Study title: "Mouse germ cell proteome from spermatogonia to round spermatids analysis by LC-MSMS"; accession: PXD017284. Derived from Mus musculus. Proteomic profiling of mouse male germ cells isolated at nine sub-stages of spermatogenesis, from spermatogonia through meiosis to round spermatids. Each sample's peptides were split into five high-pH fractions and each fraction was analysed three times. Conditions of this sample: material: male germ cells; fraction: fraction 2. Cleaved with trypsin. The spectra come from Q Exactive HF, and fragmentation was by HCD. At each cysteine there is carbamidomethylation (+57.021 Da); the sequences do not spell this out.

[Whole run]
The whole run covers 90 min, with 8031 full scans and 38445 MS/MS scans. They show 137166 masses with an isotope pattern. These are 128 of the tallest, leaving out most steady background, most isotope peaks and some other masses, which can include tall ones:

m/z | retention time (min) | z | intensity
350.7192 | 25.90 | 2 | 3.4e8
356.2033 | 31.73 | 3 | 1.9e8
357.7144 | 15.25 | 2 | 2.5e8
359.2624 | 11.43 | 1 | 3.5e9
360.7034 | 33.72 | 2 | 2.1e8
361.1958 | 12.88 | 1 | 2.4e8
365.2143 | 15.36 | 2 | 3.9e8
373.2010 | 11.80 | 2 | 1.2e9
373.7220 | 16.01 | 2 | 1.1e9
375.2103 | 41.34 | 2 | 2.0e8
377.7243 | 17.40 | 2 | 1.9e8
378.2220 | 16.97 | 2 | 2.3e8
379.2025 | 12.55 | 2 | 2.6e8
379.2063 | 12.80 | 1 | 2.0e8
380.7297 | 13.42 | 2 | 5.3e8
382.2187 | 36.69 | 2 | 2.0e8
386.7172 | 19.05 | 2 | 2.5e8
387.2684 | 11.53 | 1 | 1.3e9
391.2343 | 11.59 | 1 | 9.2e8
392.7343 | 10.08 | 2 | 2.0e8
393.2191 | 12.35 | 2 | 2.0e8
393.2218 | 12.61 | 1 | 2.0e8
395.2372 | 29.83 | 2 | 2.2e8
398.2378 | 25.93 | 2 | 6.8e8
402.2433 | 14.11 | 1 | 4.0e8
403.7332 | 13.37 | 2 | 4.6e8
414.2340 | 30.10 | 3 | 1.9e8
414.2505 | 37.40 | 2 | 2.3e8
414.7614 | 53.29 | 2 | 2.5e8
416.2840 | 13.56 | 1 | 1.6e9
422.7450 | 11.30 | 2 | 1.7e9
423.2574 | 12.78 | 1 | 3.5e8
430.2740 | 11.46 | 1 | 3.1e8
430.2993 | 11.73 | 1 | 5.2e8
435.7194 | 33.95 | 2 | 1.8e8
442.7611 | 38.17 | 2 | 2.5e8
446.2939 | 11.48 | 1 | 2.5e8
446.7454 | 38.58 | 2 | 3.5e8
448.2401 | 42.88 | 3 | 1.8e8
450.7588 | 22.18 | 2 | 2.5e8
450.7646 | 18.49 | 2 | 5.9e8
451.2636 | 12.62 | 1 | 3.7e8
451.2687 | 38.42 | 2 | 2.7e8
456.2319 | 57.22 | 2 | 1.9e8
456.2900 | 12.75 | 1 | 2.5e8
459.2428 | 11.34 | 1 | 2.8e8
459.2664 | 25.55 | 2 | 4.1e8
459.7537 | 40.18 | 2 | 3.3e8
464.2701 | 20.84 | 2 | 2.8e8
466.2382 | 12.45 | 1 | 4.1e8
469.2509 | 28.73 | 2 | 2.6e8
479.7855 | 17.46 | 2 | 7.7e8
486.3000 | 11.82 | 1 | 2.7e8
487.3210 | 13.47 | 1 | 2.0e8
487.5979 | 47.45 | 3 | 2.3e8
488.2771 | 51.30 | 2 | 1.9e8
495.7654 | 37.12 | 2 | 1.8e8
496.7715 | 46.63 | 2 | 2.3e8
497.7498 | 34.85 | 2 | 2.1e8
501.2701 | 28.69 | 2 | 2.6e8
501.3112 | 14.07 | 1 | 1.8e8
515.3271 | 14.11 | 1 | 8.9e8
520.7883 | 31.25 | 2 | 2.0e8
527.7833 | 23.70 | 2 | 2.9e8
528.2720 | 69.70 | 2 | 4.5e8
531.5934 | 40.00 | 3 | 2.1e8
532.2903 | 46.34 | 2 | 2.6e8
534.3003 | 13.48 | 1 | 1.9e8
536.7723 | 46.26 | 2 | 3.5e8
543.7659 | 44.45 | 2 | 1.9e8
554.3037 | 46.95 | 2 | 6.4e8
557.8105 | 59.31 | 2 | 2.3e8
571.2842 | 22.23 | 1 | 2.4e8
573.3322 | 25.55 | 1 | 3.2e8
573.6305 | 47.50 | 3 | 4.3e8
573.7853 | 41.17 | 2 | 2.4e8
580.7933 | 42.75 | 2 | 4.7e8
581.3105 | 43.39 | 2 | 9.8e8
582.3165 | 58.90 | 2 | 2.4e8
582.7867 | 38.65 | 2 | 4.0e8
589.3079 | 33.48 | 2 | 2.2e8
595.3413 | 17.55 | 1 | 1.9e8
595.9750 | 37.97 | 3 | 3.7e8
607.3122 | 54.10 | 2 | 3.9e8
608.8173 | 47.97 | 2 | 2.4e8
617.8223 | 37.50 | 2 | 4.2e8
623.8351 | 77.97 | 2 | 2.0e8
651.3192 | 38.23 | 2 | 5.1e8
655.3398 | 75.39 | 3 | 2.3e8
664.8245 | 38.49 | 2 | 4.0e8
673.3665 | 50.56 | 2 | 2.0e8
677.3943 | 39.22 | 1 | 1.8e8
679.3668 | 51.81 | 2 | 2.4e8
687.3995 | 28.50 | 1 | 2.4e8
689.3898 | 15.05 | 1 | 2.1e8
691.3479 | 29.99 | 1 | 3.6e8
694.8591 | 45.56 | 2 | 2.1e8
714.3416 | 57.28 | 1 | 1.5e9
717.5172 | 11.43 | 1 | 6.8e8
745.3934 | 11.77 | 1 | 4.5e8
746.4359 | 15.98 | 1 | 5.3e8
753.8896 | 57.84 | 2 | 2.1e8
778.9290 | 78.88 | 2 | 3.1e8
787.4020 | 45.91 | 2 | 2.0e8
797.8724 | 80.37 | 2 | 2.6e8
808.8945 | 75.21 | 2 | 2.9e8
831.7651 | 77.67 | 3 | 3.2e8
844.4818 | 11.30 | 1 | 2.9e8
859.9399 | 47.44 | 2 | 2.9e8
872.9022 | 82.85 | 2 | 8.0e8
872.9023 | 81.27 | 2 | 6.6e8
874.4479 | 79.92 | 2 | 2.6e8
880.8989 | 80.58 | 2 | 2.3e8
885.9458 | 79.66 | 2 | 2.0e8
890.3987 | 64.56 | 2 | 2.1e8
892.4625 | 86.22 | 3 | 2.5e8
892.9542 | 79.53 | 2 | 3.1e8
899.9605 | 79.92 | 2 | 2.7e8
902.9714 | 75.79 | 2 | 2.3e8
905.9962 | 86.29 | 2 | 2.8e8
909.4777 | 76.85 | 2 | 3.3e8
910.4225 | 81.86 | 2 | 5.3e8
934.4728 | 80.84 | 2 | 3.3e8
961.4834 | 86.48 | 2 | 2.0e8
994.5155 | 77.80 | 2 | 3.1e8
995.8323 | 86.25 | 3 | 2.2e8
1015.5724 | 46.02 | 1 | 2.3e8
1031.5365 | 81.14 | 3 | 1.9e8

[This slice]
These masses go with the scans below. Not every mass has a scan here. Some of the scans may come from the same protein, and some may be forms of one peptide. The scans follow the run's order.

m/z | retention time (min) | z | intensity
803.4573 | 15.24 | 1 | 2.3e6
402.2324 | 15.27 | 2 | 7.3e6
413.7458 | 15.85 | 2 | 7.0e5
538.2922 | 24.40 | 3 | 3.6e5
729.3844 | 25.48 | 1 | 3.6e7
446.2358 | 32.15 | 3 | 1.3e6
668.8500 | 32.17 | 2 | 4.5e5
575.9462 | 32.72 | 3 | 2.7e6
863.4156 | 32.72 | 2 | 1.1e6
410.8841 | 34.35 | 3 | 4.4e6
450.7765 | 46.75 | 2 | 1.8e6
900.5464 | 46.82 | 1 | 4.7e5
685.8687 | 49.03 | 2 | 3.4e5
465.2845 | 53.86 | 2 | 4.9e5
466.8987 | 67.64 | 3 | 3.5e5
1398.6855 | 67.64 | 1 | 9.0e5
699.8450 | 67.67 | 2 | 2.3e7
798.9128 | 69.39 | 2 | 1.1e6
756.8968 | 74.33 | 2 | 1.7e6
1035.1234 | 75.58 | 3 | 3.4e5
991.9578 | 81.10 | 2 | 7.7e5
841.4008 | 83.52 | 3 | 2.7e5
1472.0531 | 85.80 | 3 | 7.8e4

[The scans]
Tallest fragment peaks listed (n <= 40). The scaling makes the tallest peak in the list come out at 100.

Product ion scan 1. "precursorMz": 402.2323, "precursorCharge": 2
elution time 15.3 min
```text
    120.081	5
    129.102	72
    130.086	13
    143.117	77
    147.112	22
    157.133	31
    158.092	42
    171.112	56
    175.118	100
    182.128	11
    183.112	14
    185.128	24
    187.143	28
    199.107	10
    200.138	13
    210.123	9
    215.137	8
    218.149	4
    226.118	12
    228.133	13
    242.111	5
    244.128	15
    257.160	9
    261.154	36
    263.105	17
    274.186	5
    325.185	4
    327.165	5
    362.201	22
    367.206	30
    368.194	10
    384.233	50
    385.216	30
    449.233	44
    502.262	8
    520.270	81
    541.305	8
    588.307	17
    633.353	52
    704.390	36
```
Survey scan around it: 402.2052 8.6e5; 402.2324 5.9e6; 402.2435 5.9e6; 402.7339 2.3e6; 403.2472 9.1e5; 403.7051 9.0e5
Fragment matches: {"147.112": "y1 +K", "261.154": "y2 +N", "362.201": "y3 +T", "449.233": "y4 +S", "520.270": "y5 +A", "633.353": "y6 +I", "704.390": "y7 +A", "171.112": "b2 +VA", "129.102": "y1-H2O", "130.086": "y1-NH3", "244.128": "y2-NH3", "502.262": "y5-H2O", "143.117": "a2", "157.133": "AI-CO internal", "185.128": "AI internal"}
Proposed peptide: VAIASTNK (99%)
Protein: Mannosidase, beta A, lysosomal-like (Manbal, A2BGN7)

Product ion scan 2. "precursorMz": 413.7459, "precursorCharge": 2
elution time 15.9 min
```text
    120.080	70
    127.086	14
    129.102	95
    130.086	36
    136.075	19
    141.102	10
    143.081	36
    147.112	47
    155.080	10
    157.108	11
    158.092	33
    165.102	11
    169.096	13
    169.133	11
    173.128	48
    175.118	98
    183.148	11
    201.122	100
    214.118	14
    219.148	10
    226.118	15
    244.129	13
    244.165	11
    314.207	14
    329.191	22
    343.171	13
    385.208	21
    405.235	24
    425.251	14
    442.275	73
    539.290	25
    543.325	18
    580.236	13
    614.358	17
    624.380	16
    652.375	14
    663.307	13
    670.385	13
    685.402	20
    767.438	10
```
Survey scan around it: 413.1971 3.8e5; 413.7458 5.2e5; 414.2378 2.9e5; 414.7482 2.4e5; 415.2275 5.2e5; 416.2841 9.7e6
Fragment matches: {"175.118": "y1 +R", "442.275": "y4 +PGL", "670.385": "y6 +VE", "539.290": "b5", "652.375": "b6 +L", "157.108": "y1-H2O", "158.092": "y1-NH3", "425.251": "y4-NH3", "624.380": "a6", "405.235": "precursor-NH3 2+"}
Proposed peptide: RVEPGLR (95%)
Protein: SH3 domain-binding protein 2 (Sh3bp2, Q06649)

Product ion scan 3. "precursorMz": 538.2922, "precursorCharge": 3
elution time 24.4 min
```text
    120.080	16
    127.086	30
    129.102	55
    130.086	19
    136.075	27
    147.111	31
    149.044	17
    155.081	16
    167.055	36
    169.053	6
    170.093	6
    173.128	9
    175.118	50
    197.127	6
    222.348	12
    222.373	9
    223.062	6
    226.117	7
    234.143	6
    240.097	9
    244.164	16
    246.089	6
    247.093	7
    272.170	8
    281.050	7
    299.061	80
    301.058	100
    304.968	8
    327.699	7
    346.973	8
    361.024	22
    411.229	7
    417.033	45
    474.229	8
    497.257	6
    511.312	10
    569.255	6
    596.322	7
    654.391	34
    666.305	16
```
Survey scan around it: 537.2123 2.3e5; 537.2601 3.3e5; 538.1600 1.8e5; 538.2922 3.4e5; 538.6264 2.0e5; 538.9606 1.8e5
Fragment matches: {"147.111": "y1 +K", "244.164": "y2 +P", "654.391": "y6", "327.699": "y6 2+", "155.081": "b2 +GP", "569.255": "b6", "666.305": "b7 +P", "129.102": "y1-H2O", "130.086": "y1-NH3", "127.086": "a2"}
Proposed peptide: GPPTSEPPPVPANKPK (90%)
Protein: SH3 domain-binding protein 2 (Sh3bp2, Q06649)

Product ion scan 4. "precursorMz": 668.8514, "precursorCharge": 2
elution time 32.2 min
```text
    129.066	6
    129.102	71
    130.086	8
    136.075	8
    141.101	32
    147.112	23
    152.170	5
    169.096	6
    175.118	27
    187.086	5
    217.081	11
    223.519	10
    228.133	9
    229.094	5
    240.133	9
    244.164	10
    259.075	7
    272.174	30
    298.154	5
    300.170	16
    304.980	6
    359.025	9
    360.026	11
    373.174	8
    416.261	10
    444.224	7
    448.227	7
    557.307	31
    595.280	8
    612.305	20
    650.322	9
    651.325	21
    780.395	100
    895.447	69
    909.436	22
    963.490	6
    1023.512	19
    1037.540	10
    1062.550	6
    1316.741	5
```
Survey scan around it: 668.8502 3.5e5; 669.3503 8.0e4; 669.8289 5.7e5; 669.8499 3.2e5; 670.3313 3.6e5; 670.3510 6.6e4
Fragment matches: {"175.118": "y1 +R", "612.305": "y5", "780.395": "y7 +PA", "909.436": "y8 +E", "1037.540": "y9 +K", "300.170": "b2 +IW", "557.307": "b4 +KE", "595.280": "y5-NH3", "272.174": "a2", "444.224": "WKE internal"}
Proposed peptide: IWKEPAPPNER (99%)
Protein: Endoplasmic reticulum mannosyl-oligosaccharide 1,2-alpha-mannosidase (Man1b1, A2AJ15)
Another precursor seems to contribute: TDVGAPFGPQGHR (2+), giving b2 217.081, b4 373.174, y6 651.325, y8 895.447, y10 1023.512

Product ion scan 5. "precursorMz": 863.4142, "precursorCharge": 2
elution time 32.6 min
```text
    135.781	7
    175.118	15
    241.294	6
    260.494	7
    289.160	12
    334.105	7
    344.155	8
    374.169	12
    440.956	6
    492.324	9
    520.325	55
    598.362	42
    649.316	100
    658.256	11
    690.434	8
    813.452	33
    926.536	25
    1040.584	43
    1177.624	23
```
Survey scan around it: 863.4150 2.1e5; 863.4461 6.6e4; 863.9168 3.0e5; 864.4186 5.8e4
Fragment matches: {"175.118": "y1 +R", "289.160": "y2 +N", "598.362": "y5 +PLV", "813.452": "y7 +SQ", "926.536": "y8 +L", "1040.584": "y9 +N", "334.105": "b3 +MDS"}
Proposed peptide: MDSSQHNLSQPLVNR (99%)
Protein: DNA topoisomerase 3-alpha (Top3a, O70157)

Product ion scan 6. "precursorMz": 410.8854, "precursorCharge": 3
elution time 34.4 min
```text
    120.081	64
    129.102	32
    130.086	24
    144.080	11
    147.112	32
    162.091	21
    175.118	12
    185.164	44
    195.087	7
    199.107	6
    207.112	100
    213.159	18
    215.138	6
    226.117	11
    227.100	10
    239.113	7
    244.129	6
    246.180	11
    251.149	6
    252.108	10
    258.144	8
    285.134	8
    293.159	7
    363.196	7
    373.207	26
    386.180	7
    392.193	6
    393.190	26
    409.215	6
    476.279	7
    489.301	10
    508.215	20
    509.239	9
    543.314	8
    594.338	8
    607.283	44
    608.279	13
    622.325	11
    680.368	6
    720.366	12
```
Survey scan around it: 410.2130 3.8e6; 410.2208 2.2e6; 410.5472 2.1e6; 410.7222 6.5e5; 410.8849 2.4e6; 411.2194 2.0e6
Fragment matches: {"147.112": "y1 +K", "246.180": "y2 +V", "489.301": "y5 +GSV", "386.180": "b3 +TFH", "129.102": "y1-H2O", "130.086": "y1-NH3", "226.117": "GSV-H2O internal", "244.129": "GSV internal", "120.081": "imm(F)"}
Proposed peptide: TFHNLEGSVVK (60%)
Protein: Endoplasmic reticulum metallopeptidase 1 (Ermp1, Q3UVK0), if the peptide is right

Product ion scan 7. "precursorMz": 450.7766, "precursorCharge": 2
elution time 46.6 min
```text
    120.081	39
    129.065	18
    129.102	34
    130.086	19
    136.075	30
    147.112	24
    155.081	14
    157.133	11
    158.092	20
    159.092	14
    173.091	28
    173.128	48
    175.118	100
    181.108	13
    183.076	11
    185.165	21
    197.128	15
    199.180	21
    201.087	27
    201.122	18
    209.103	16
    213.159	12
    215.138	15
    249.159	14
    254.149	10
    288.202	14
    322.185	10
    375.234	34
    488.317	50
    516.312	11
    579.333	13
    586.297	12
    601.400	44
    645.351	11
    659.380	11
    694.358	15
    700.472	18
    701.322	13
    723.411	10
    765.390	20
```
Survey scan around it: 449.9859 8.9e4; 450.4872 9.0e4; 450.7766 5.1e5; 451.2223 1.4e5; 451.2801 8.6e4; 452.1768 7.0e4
Fragment matches: {"175.118": "y1 +R", "375.234": "y3 +TV", "488.317": "y4 +L", "601.400": "y5 +L", "700.472": "y6 +V", "201.087": "b2 +EA", "158.092": "y1-NH3", "183.076": "b2-H2O", "173.091": "a2"}
Proposed peptide: EAVLLTVR (99%)
Protein: DNA topoisomerase 3-alpha (Top3a, O70157)

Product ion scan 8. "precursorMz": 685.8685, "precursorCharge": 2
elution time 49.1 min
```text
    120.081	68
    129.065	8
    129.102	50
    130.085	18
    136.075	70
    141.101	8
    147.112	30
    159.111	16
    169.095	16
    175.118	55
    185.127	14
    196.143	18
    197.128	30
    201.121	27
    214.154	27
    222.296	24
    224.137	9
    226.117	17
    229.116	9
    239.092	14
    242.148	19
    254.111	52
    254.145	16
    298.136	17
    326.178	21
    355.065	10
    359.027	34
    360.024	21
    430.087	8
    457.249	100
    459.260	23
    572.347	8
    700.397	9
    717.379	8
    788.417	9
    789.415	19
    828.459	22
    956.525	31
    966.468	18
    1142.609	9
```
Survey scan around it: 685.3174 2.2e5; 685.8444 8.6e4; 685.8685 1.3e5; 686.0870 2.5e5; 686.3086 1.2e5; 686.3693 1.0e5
Fragment matches: {"175.118": "y1 +R", "459.260": "y5", "572.347": "y6 +I", "700.397": "y7 +Q", "828.459": "y8 +Q", "956.525": "y9 +Q", "1142.609": "y11 +SV", "229.116": "b2 +EV", "298.136": "b3-H2O", "966.468": "b9-NH3", "201.121": "a2"}
Proposed peptide: EVSVQQQIAAAAR (99%)
Protein: Coiled-coil domain-containing protein 120 (Ccdc120, A2AEV7)

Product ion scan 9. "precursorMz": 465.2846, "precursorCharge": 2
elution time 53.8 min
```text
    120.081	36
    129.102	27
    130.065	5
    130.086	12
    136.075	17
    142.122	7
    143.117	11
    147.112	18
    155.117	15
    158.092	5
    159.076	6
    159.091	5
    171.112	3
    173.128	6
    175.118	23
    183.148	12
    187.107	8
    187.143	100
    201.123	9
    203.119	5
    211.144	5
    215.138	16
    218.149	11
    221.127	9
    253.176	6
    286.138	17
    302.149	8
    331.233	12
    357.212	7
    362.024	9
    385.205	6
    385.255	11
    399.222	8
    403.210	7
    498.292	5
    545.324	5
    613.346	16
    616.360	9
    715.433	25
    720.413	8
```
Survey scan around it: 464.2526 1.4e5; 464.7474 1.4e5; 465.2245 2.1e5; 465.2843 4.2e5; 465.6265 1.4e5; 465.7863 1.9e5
Fragment matches: {"147.112": "y1 +K", "218.149": "y2 +A", "331.233": "y3 +L", "545.324": "y5 +DV", "616.360": "y6 +A", "715.433": "y7 +V", "215.138": "b2 +TI", "129.102": "y1-H2O", "130.086": "y1-NH3", "201.123": "y2-NH3", "187.143": "a2", "143.117": "VA-CO internal", "171.112": "VA internal", "286.138": "VAD internal", "385.205": "VADV internal", "399.222": "IVAD internal"}
Proposed peptide: TIVADVLAK (99%)
Protein: Unconventional myosin-X (Myo10, F8VQB6)

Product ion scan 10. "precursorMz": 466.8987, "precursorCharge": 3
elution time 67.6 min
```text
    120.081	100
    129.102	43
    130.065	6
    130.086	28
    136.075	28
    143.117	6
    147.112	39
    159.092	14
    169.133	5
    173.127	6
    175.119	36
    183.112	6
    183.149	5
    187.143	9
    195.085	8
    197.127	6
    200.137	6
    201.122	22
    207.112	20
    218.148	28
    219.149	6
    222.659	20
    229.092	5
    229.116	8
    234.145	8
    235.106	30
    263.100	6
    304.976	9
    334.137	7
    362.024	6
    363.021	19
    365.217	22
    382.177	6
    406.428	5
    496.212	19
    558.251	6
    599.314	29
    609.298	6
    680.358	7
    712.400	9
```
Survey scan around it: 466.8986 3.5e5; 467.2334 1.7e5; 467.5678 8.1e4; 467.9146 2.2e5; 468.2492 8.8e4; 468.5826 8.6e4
Fragment matches: {"147.112": "y1 +K", "218.148": "y2 +A", "365.217": "y3 +F", "183.112": "y3 2+", "599.314": "y5 +SF", "712.400": "y6 +L", "229.116": "b2 +LD", "558.251": "b5 +NNT", "129.102": "y1-H2O", "130.086": "y1-NH3", "200.137": "y2-H2O", "201.122": "a2", "207.112": "SF-CO internal", "229.092": "NN internal", "235.106": "SF internal", "382.177": "SFF internal", "120.081": "imm(F)"}
Proposed peptide: LDNNTELSFFAK (99%)
Protein: Isocitrate dehydrogenase [NADP] cytoplasmic (Idh1, O88844)

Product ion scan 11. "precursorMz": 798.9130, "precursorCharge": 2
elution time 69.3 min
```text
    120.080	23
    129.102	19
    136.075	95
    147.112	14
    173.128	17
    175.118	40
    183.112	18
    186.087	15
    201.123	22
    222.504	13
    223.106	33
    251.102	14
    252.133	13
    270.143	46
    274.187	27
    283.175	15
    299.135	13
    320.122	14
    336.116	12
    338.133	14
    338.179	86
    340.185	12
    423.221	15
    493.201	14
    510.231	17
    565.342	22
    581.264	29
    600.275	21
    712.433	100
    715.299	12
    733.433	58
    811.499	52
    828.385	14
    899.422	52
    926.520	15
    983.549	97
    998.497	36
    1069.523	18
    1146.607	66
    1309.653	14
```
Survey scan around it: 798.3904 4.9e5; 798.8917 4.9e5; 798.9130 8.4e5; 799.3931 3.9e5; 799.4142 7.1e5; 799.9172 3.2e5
Fragment matches: {"175.118": "y1 +R", "274.187": "y2 +V", "712.433": "y6", "811.499": "y7 +V", "926.520": "y8 +D", "983.549": "y9 +G", "1146.607": "y10 +Y", "201.123": "b2 +LS", "183.112": "b2-H2O", "270.143": "b3-H2O", "173.128": "a2", "223.106": "SY-CO internal", "251.102": "SY internal", "320.122": "SSY-H2O internal", "336.116": "YGD internal", "338.133": "SSY internal", "136.075": "imm(Y)"}
Proposed peptide: LSSYYGDVPVIEVR (99%)
Protein: Putative pre-mRNA-splicing factor ATP-dependent RNA helicase DHX32 (Dhx32, Q8BZS9)
Another precursor seems to contribute: QGLNNAVALDFDYR (2+), giving b2 186.087, y2 338.179, y4 600.275, y5 715.299, y6 828.385, y7 899.422, y9 1069.523

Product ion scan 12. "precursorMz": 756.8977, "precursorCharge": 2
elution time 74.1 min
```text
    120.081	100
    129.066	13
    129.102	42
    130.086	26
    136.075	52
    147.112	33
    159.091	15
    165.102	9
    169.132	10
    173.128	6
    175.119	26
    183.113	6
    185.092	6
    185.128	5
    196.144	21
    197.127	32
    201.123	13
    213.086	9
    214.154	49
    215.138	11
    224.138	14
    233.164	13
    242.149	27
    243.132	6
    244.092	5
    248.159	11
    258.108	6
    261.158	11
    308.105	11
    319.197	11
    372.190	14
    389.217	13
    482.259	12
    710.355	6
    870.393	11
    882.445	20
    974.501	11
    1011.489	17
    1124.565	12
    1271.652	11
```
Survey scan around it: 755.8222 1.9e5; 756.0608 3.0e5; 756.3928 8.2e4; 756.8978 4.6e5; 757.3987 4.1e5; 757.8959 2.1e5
Fragment matches: {"147.112": "y1 +K", "248.159": "y2 +T", "319.197": "y3 +A", "482.259": "y4 +Y", "710.355": "y6 +DL", "882.445": "y8 +TA", "1011.489": "y9 +E", "1124.565": "y10 +L", "1271.652": "y11 +F", "242.149": "b2 +QL", "389.217": "b3 +F", "129.102": "y1-H2O", "130.086": "y1-NH3", "224.138": "b2-H2O", "372.190": "b3-NH3", "214.154": "a2", "215.138": "LE-CO internal", "233.164": "LF-CO internal", "243.132": "LE internal", "261.158": "LF internal", "120.081": "imm(F)", "136.075": "imm(Y)"}
Proposed peptide: QLFLETADLYATK (99%)
Protein: Golgi pH regulator (Gpr89, Q8BS95)

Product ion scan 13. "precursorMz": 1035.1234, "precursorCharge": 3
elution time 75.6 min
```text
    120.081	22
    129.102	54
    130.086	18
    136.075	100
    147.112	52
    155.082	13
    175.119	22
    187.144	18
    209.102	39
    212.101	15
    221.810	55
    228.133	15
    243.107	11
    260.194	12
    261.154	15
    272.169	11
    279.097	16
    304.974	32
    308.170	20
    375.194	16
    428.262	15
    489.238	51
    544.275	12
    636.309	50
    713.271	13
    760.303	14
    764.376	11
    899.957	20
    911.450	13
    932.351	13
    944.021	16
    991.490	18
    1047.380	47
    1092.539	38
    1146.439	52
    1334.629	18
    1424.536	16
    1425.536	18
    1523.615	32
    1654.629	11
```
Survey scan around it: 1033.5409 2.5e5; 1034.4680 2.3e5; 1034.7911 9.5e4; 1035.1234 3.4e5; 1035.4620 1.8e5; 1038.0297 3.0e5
Fragment matches: {"147.112": "y1 +K", "261.154": "y2 +N", "375.194": "y3 +N", "489.238": "y4 +N", "636.309": "y5 +F", "991.490": "y8 +NLQ", "1092.539": "y9 +T", "1334.629": "y11 +NQ", "209.102": "b2 +AH", "308.170": "b3 +V", "760.303": "b6 +YCE", "932.351": "b8 +GD", "1047.380": "b9 +D", "1146.439": "b10 +V", "1424.536": "b12 +YD", "1523.615": "b13 +V", "1654.629": "b14 +M", "129.102": "y1-H2O", "130.086": "y1-NH3", "228.133": "LN internal", "243.107": "NQ internal", "279.097": "YD internal", "120.081": "imm(F)", "136.075": "imm(Y)", "1425.536": "b12 iso1"}
Proposed peptide: AHVYCEGDDVYDVMLNQTNLQFNNNK via the M+2 peak (99%)
Protein: Poly [ADP-ribose] polymerase 2 (Parp2, O88554)

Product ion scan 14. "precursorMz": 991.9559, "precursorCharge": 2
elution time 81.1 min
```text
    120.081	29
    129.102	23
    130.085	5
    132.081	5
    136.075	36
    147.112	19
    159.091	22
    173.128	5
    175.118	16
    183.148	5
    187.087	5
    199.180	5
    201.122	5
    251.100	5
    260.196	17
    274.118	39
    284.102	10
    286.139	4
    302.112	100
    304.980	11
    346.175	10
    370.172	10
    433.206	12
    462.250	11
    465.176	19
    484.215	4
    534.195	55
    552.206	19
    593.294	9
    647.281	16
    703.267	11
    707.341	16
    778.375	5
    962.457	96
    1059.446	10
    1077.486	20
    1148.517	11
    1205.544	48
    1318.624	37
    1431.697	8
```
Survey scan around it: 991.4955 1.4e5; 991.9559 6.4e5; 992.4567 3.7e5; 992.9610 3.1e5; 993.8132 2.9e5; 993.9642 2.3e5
Fragment matches: {"147.112": "y1 +K", "260.196": "y2 +L", "462.250": "y4 +SD", "593.294": "y5 +M", "707.341": "y6 +N", "962.457": "y9 +PSA", "1077.486": "y10 +D", "1148.517": "y11 +A", "1318.624": "y13 +LG", "1431.697": "y14 +I", "302.112": "b2 +DW", "465.176": "b3 +Y", "552.206": "b4 +S", "778.375": "b6 +IL", "1205.544": "b11", "129.102": "y1-H2O", "130.085": "y1-NH3", "284.102": "b2-H2O", "534.195": "b4-H2O", "647.281": "b5-H2O", "274.118": "a2", "173.128": "SI-CO internal", "201.122": "SI internal", "251.100": "YS internal", "370.172": "PSAN internal", "136.075": "imm(Y)", "159.091": "imm(W)"}
Proposed peptide: DWYSILGADPSANMSDLK (99%)
Protein: DnaJ homolog subfamily C member 24 (Dnajc24, Q91ZF0)

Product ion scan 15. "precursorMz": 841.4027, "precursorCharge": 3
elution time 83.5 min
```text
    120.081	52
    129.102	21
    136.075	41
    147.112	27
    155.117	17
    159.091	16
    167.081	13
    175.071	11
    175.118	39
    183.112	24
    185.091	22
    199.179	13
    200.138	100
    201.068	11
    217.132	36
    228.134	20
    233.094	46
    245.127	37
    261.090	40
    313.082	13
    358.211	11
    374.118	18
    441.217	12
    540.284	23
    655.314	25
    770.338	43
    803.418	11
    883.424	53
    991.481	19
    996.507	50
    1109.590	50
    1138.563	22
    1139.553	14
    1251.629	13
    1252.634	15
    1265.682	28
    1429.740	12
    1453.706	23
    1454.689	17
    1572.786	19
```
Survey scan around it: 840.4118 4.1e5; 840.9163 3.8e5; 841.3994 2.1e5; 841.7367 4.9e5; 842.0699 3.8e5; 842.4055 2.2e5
Fragment matches: {"175.118": "y1 +R", "441.217": "y3 +HE", "540.284": "y4 +V", "655.314": "y5 +D", "770.338": "y6 +D", "883.424": "y7 +L", "996.507": "y8 +I", "1109.590": "y9 +I", "1265.682": "y11 +GV", "1572.786": "y14 +GSY", "261.090": "b2 +EM", "374.118": "b3-H2O", "233.094": "a2", "217.132": "PF-CO internal", "245.127": "PF internal", "358.211": "PFL internal", "120.081": "imm(F)", "136.075": "imm(Y)"}
Proposed peptide: EMMSNPFLGSYGVIILDDVHER (99%)
Protein: Putative pre-mRNA-splicing factor ATP-dependent RNA helicase DHX32 (Dhx32, Q8BZS9)

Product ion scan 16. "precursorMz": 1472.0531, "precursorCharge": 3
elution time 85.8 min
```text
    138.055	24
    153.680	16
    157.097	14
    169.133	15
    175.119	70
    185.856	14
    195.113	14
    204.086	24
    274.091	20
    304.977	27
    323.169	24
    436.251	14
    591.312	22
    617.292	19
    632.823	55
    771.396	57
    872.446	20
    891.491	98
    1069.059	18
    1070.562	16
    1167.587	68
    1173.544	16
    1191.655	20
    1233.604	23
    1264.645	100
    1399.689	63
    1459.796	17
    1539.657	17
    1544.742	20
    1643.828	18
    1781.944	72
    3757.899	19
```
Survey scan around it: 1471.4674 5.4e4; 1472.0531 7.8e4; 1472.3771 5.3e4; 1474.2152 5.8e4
Fragment matches: {"591.312": "y5", "1459.796": "y13", "1781.944": "y16 +PPQ", "891.491": "y16 2+", "1399.689": "b12", "323.169": "PPQ internal", "436.251": "PPQL internal", "617.292": "PVYEQ internal"}
Proposed peptide: LLPVYEQGSHFQPSTVEMVDGETSPPQLLTEADLIALMEK via the M+1 peak (60%)
Protein: DNA topoisomerase 3-alpha (Top3a, O70157), if the peptide is right

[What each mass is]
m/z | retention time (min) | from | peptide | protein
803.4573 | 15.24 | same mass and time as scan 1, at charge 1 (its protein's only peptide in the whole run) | VAIASTNK | Manbal (rests on one peptide)
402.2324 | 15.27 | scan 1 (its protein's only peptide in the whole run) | VAIASTNK | Manbal (rests on one peptide)
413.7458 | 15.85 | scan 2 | RVEPGLR | Sh3bp2
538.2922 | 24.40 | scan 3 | GPPTSEPPPVPANKPK | Sh3bp2
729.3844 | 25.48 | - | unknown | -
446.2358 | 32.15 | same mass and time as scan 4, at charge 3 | IWKEPAPPNER | Man1b1
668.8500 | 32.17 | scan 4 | IWKEPAPPNER | Man1b1
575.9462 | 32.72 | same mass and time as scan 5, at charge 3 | MDSSQHNLSQPLVNR | Top3a
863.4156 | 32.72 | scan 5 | MDSSQHNLSQPLVNR | Top3a
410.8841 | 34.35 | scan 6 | TFHNLEGSVVK (uncertain) | Ermp1, if the peptide is right
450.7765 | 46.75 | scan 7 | EAVLLTVR | Top3a
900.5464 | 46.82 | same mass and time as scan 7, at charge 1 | EAVLLTVR | Top3a
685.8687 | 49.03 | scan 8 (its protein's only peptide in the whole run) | EVSVQQQIAAAAR | Ccdc120 (rests on one peptide)
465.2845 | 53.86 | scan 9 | TIVADVLAK | Myo10
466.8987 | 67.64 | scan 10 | LDNNTELSFFAK | Idh1
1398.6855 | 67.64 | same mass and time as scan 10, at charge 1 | LDNNTELSFFAK | Idh1
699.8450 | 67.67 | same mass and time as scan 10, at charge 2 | LDNNTELSFFAK | Idh1
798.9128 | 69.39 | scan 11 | LSSYYGDVPVIEVR | Dhx32
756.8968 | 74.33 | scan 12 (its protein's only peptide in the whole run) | QLFLETADLYATK | Gpr89 (rests on one peptide)
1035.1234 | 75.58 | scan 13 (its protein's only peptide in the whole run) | AHVYCEGDDVYDVMLNQTNLQFNNNK via the M+2 peak | Parp2 (rests on one peptide)
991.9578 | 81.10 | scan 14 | DWYSILGADPSANMSDLK | Dnajc24
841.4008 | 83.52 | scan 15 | EMMSNPFLGSYGVIILDDVHER | Dhx32
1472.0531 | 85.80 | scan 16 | LLPVYEQGSHFQPSTVEMVDGETSPPQLLTEADLIALMEK via the M+1 peak (uncertain) | Top3a, if the peptide is right

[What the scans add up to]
- Scans 2 and 3: 2 peptides of SH3 domain-binding protein 2 (Sh3bp2, Q06649). These scans cover residues 262-268 and 342-357 of its 559 residues.
- Scans 5 and 7: 2 peptides of DNA topoisomerase 3-alpha (Top3a, O70157). These scans cover residues 775-789 and 820-827 of its 1003 residues. Scan 16 may belong here too.
- Scans 11 and 15: 2 peptides of Putative pre-mRNA-splicing factor ATP-dependent RNA helicase DHX32 (Dhx32, Q8BZS9). These scans cover residues 169-190 and 225-238 of its 744 residues.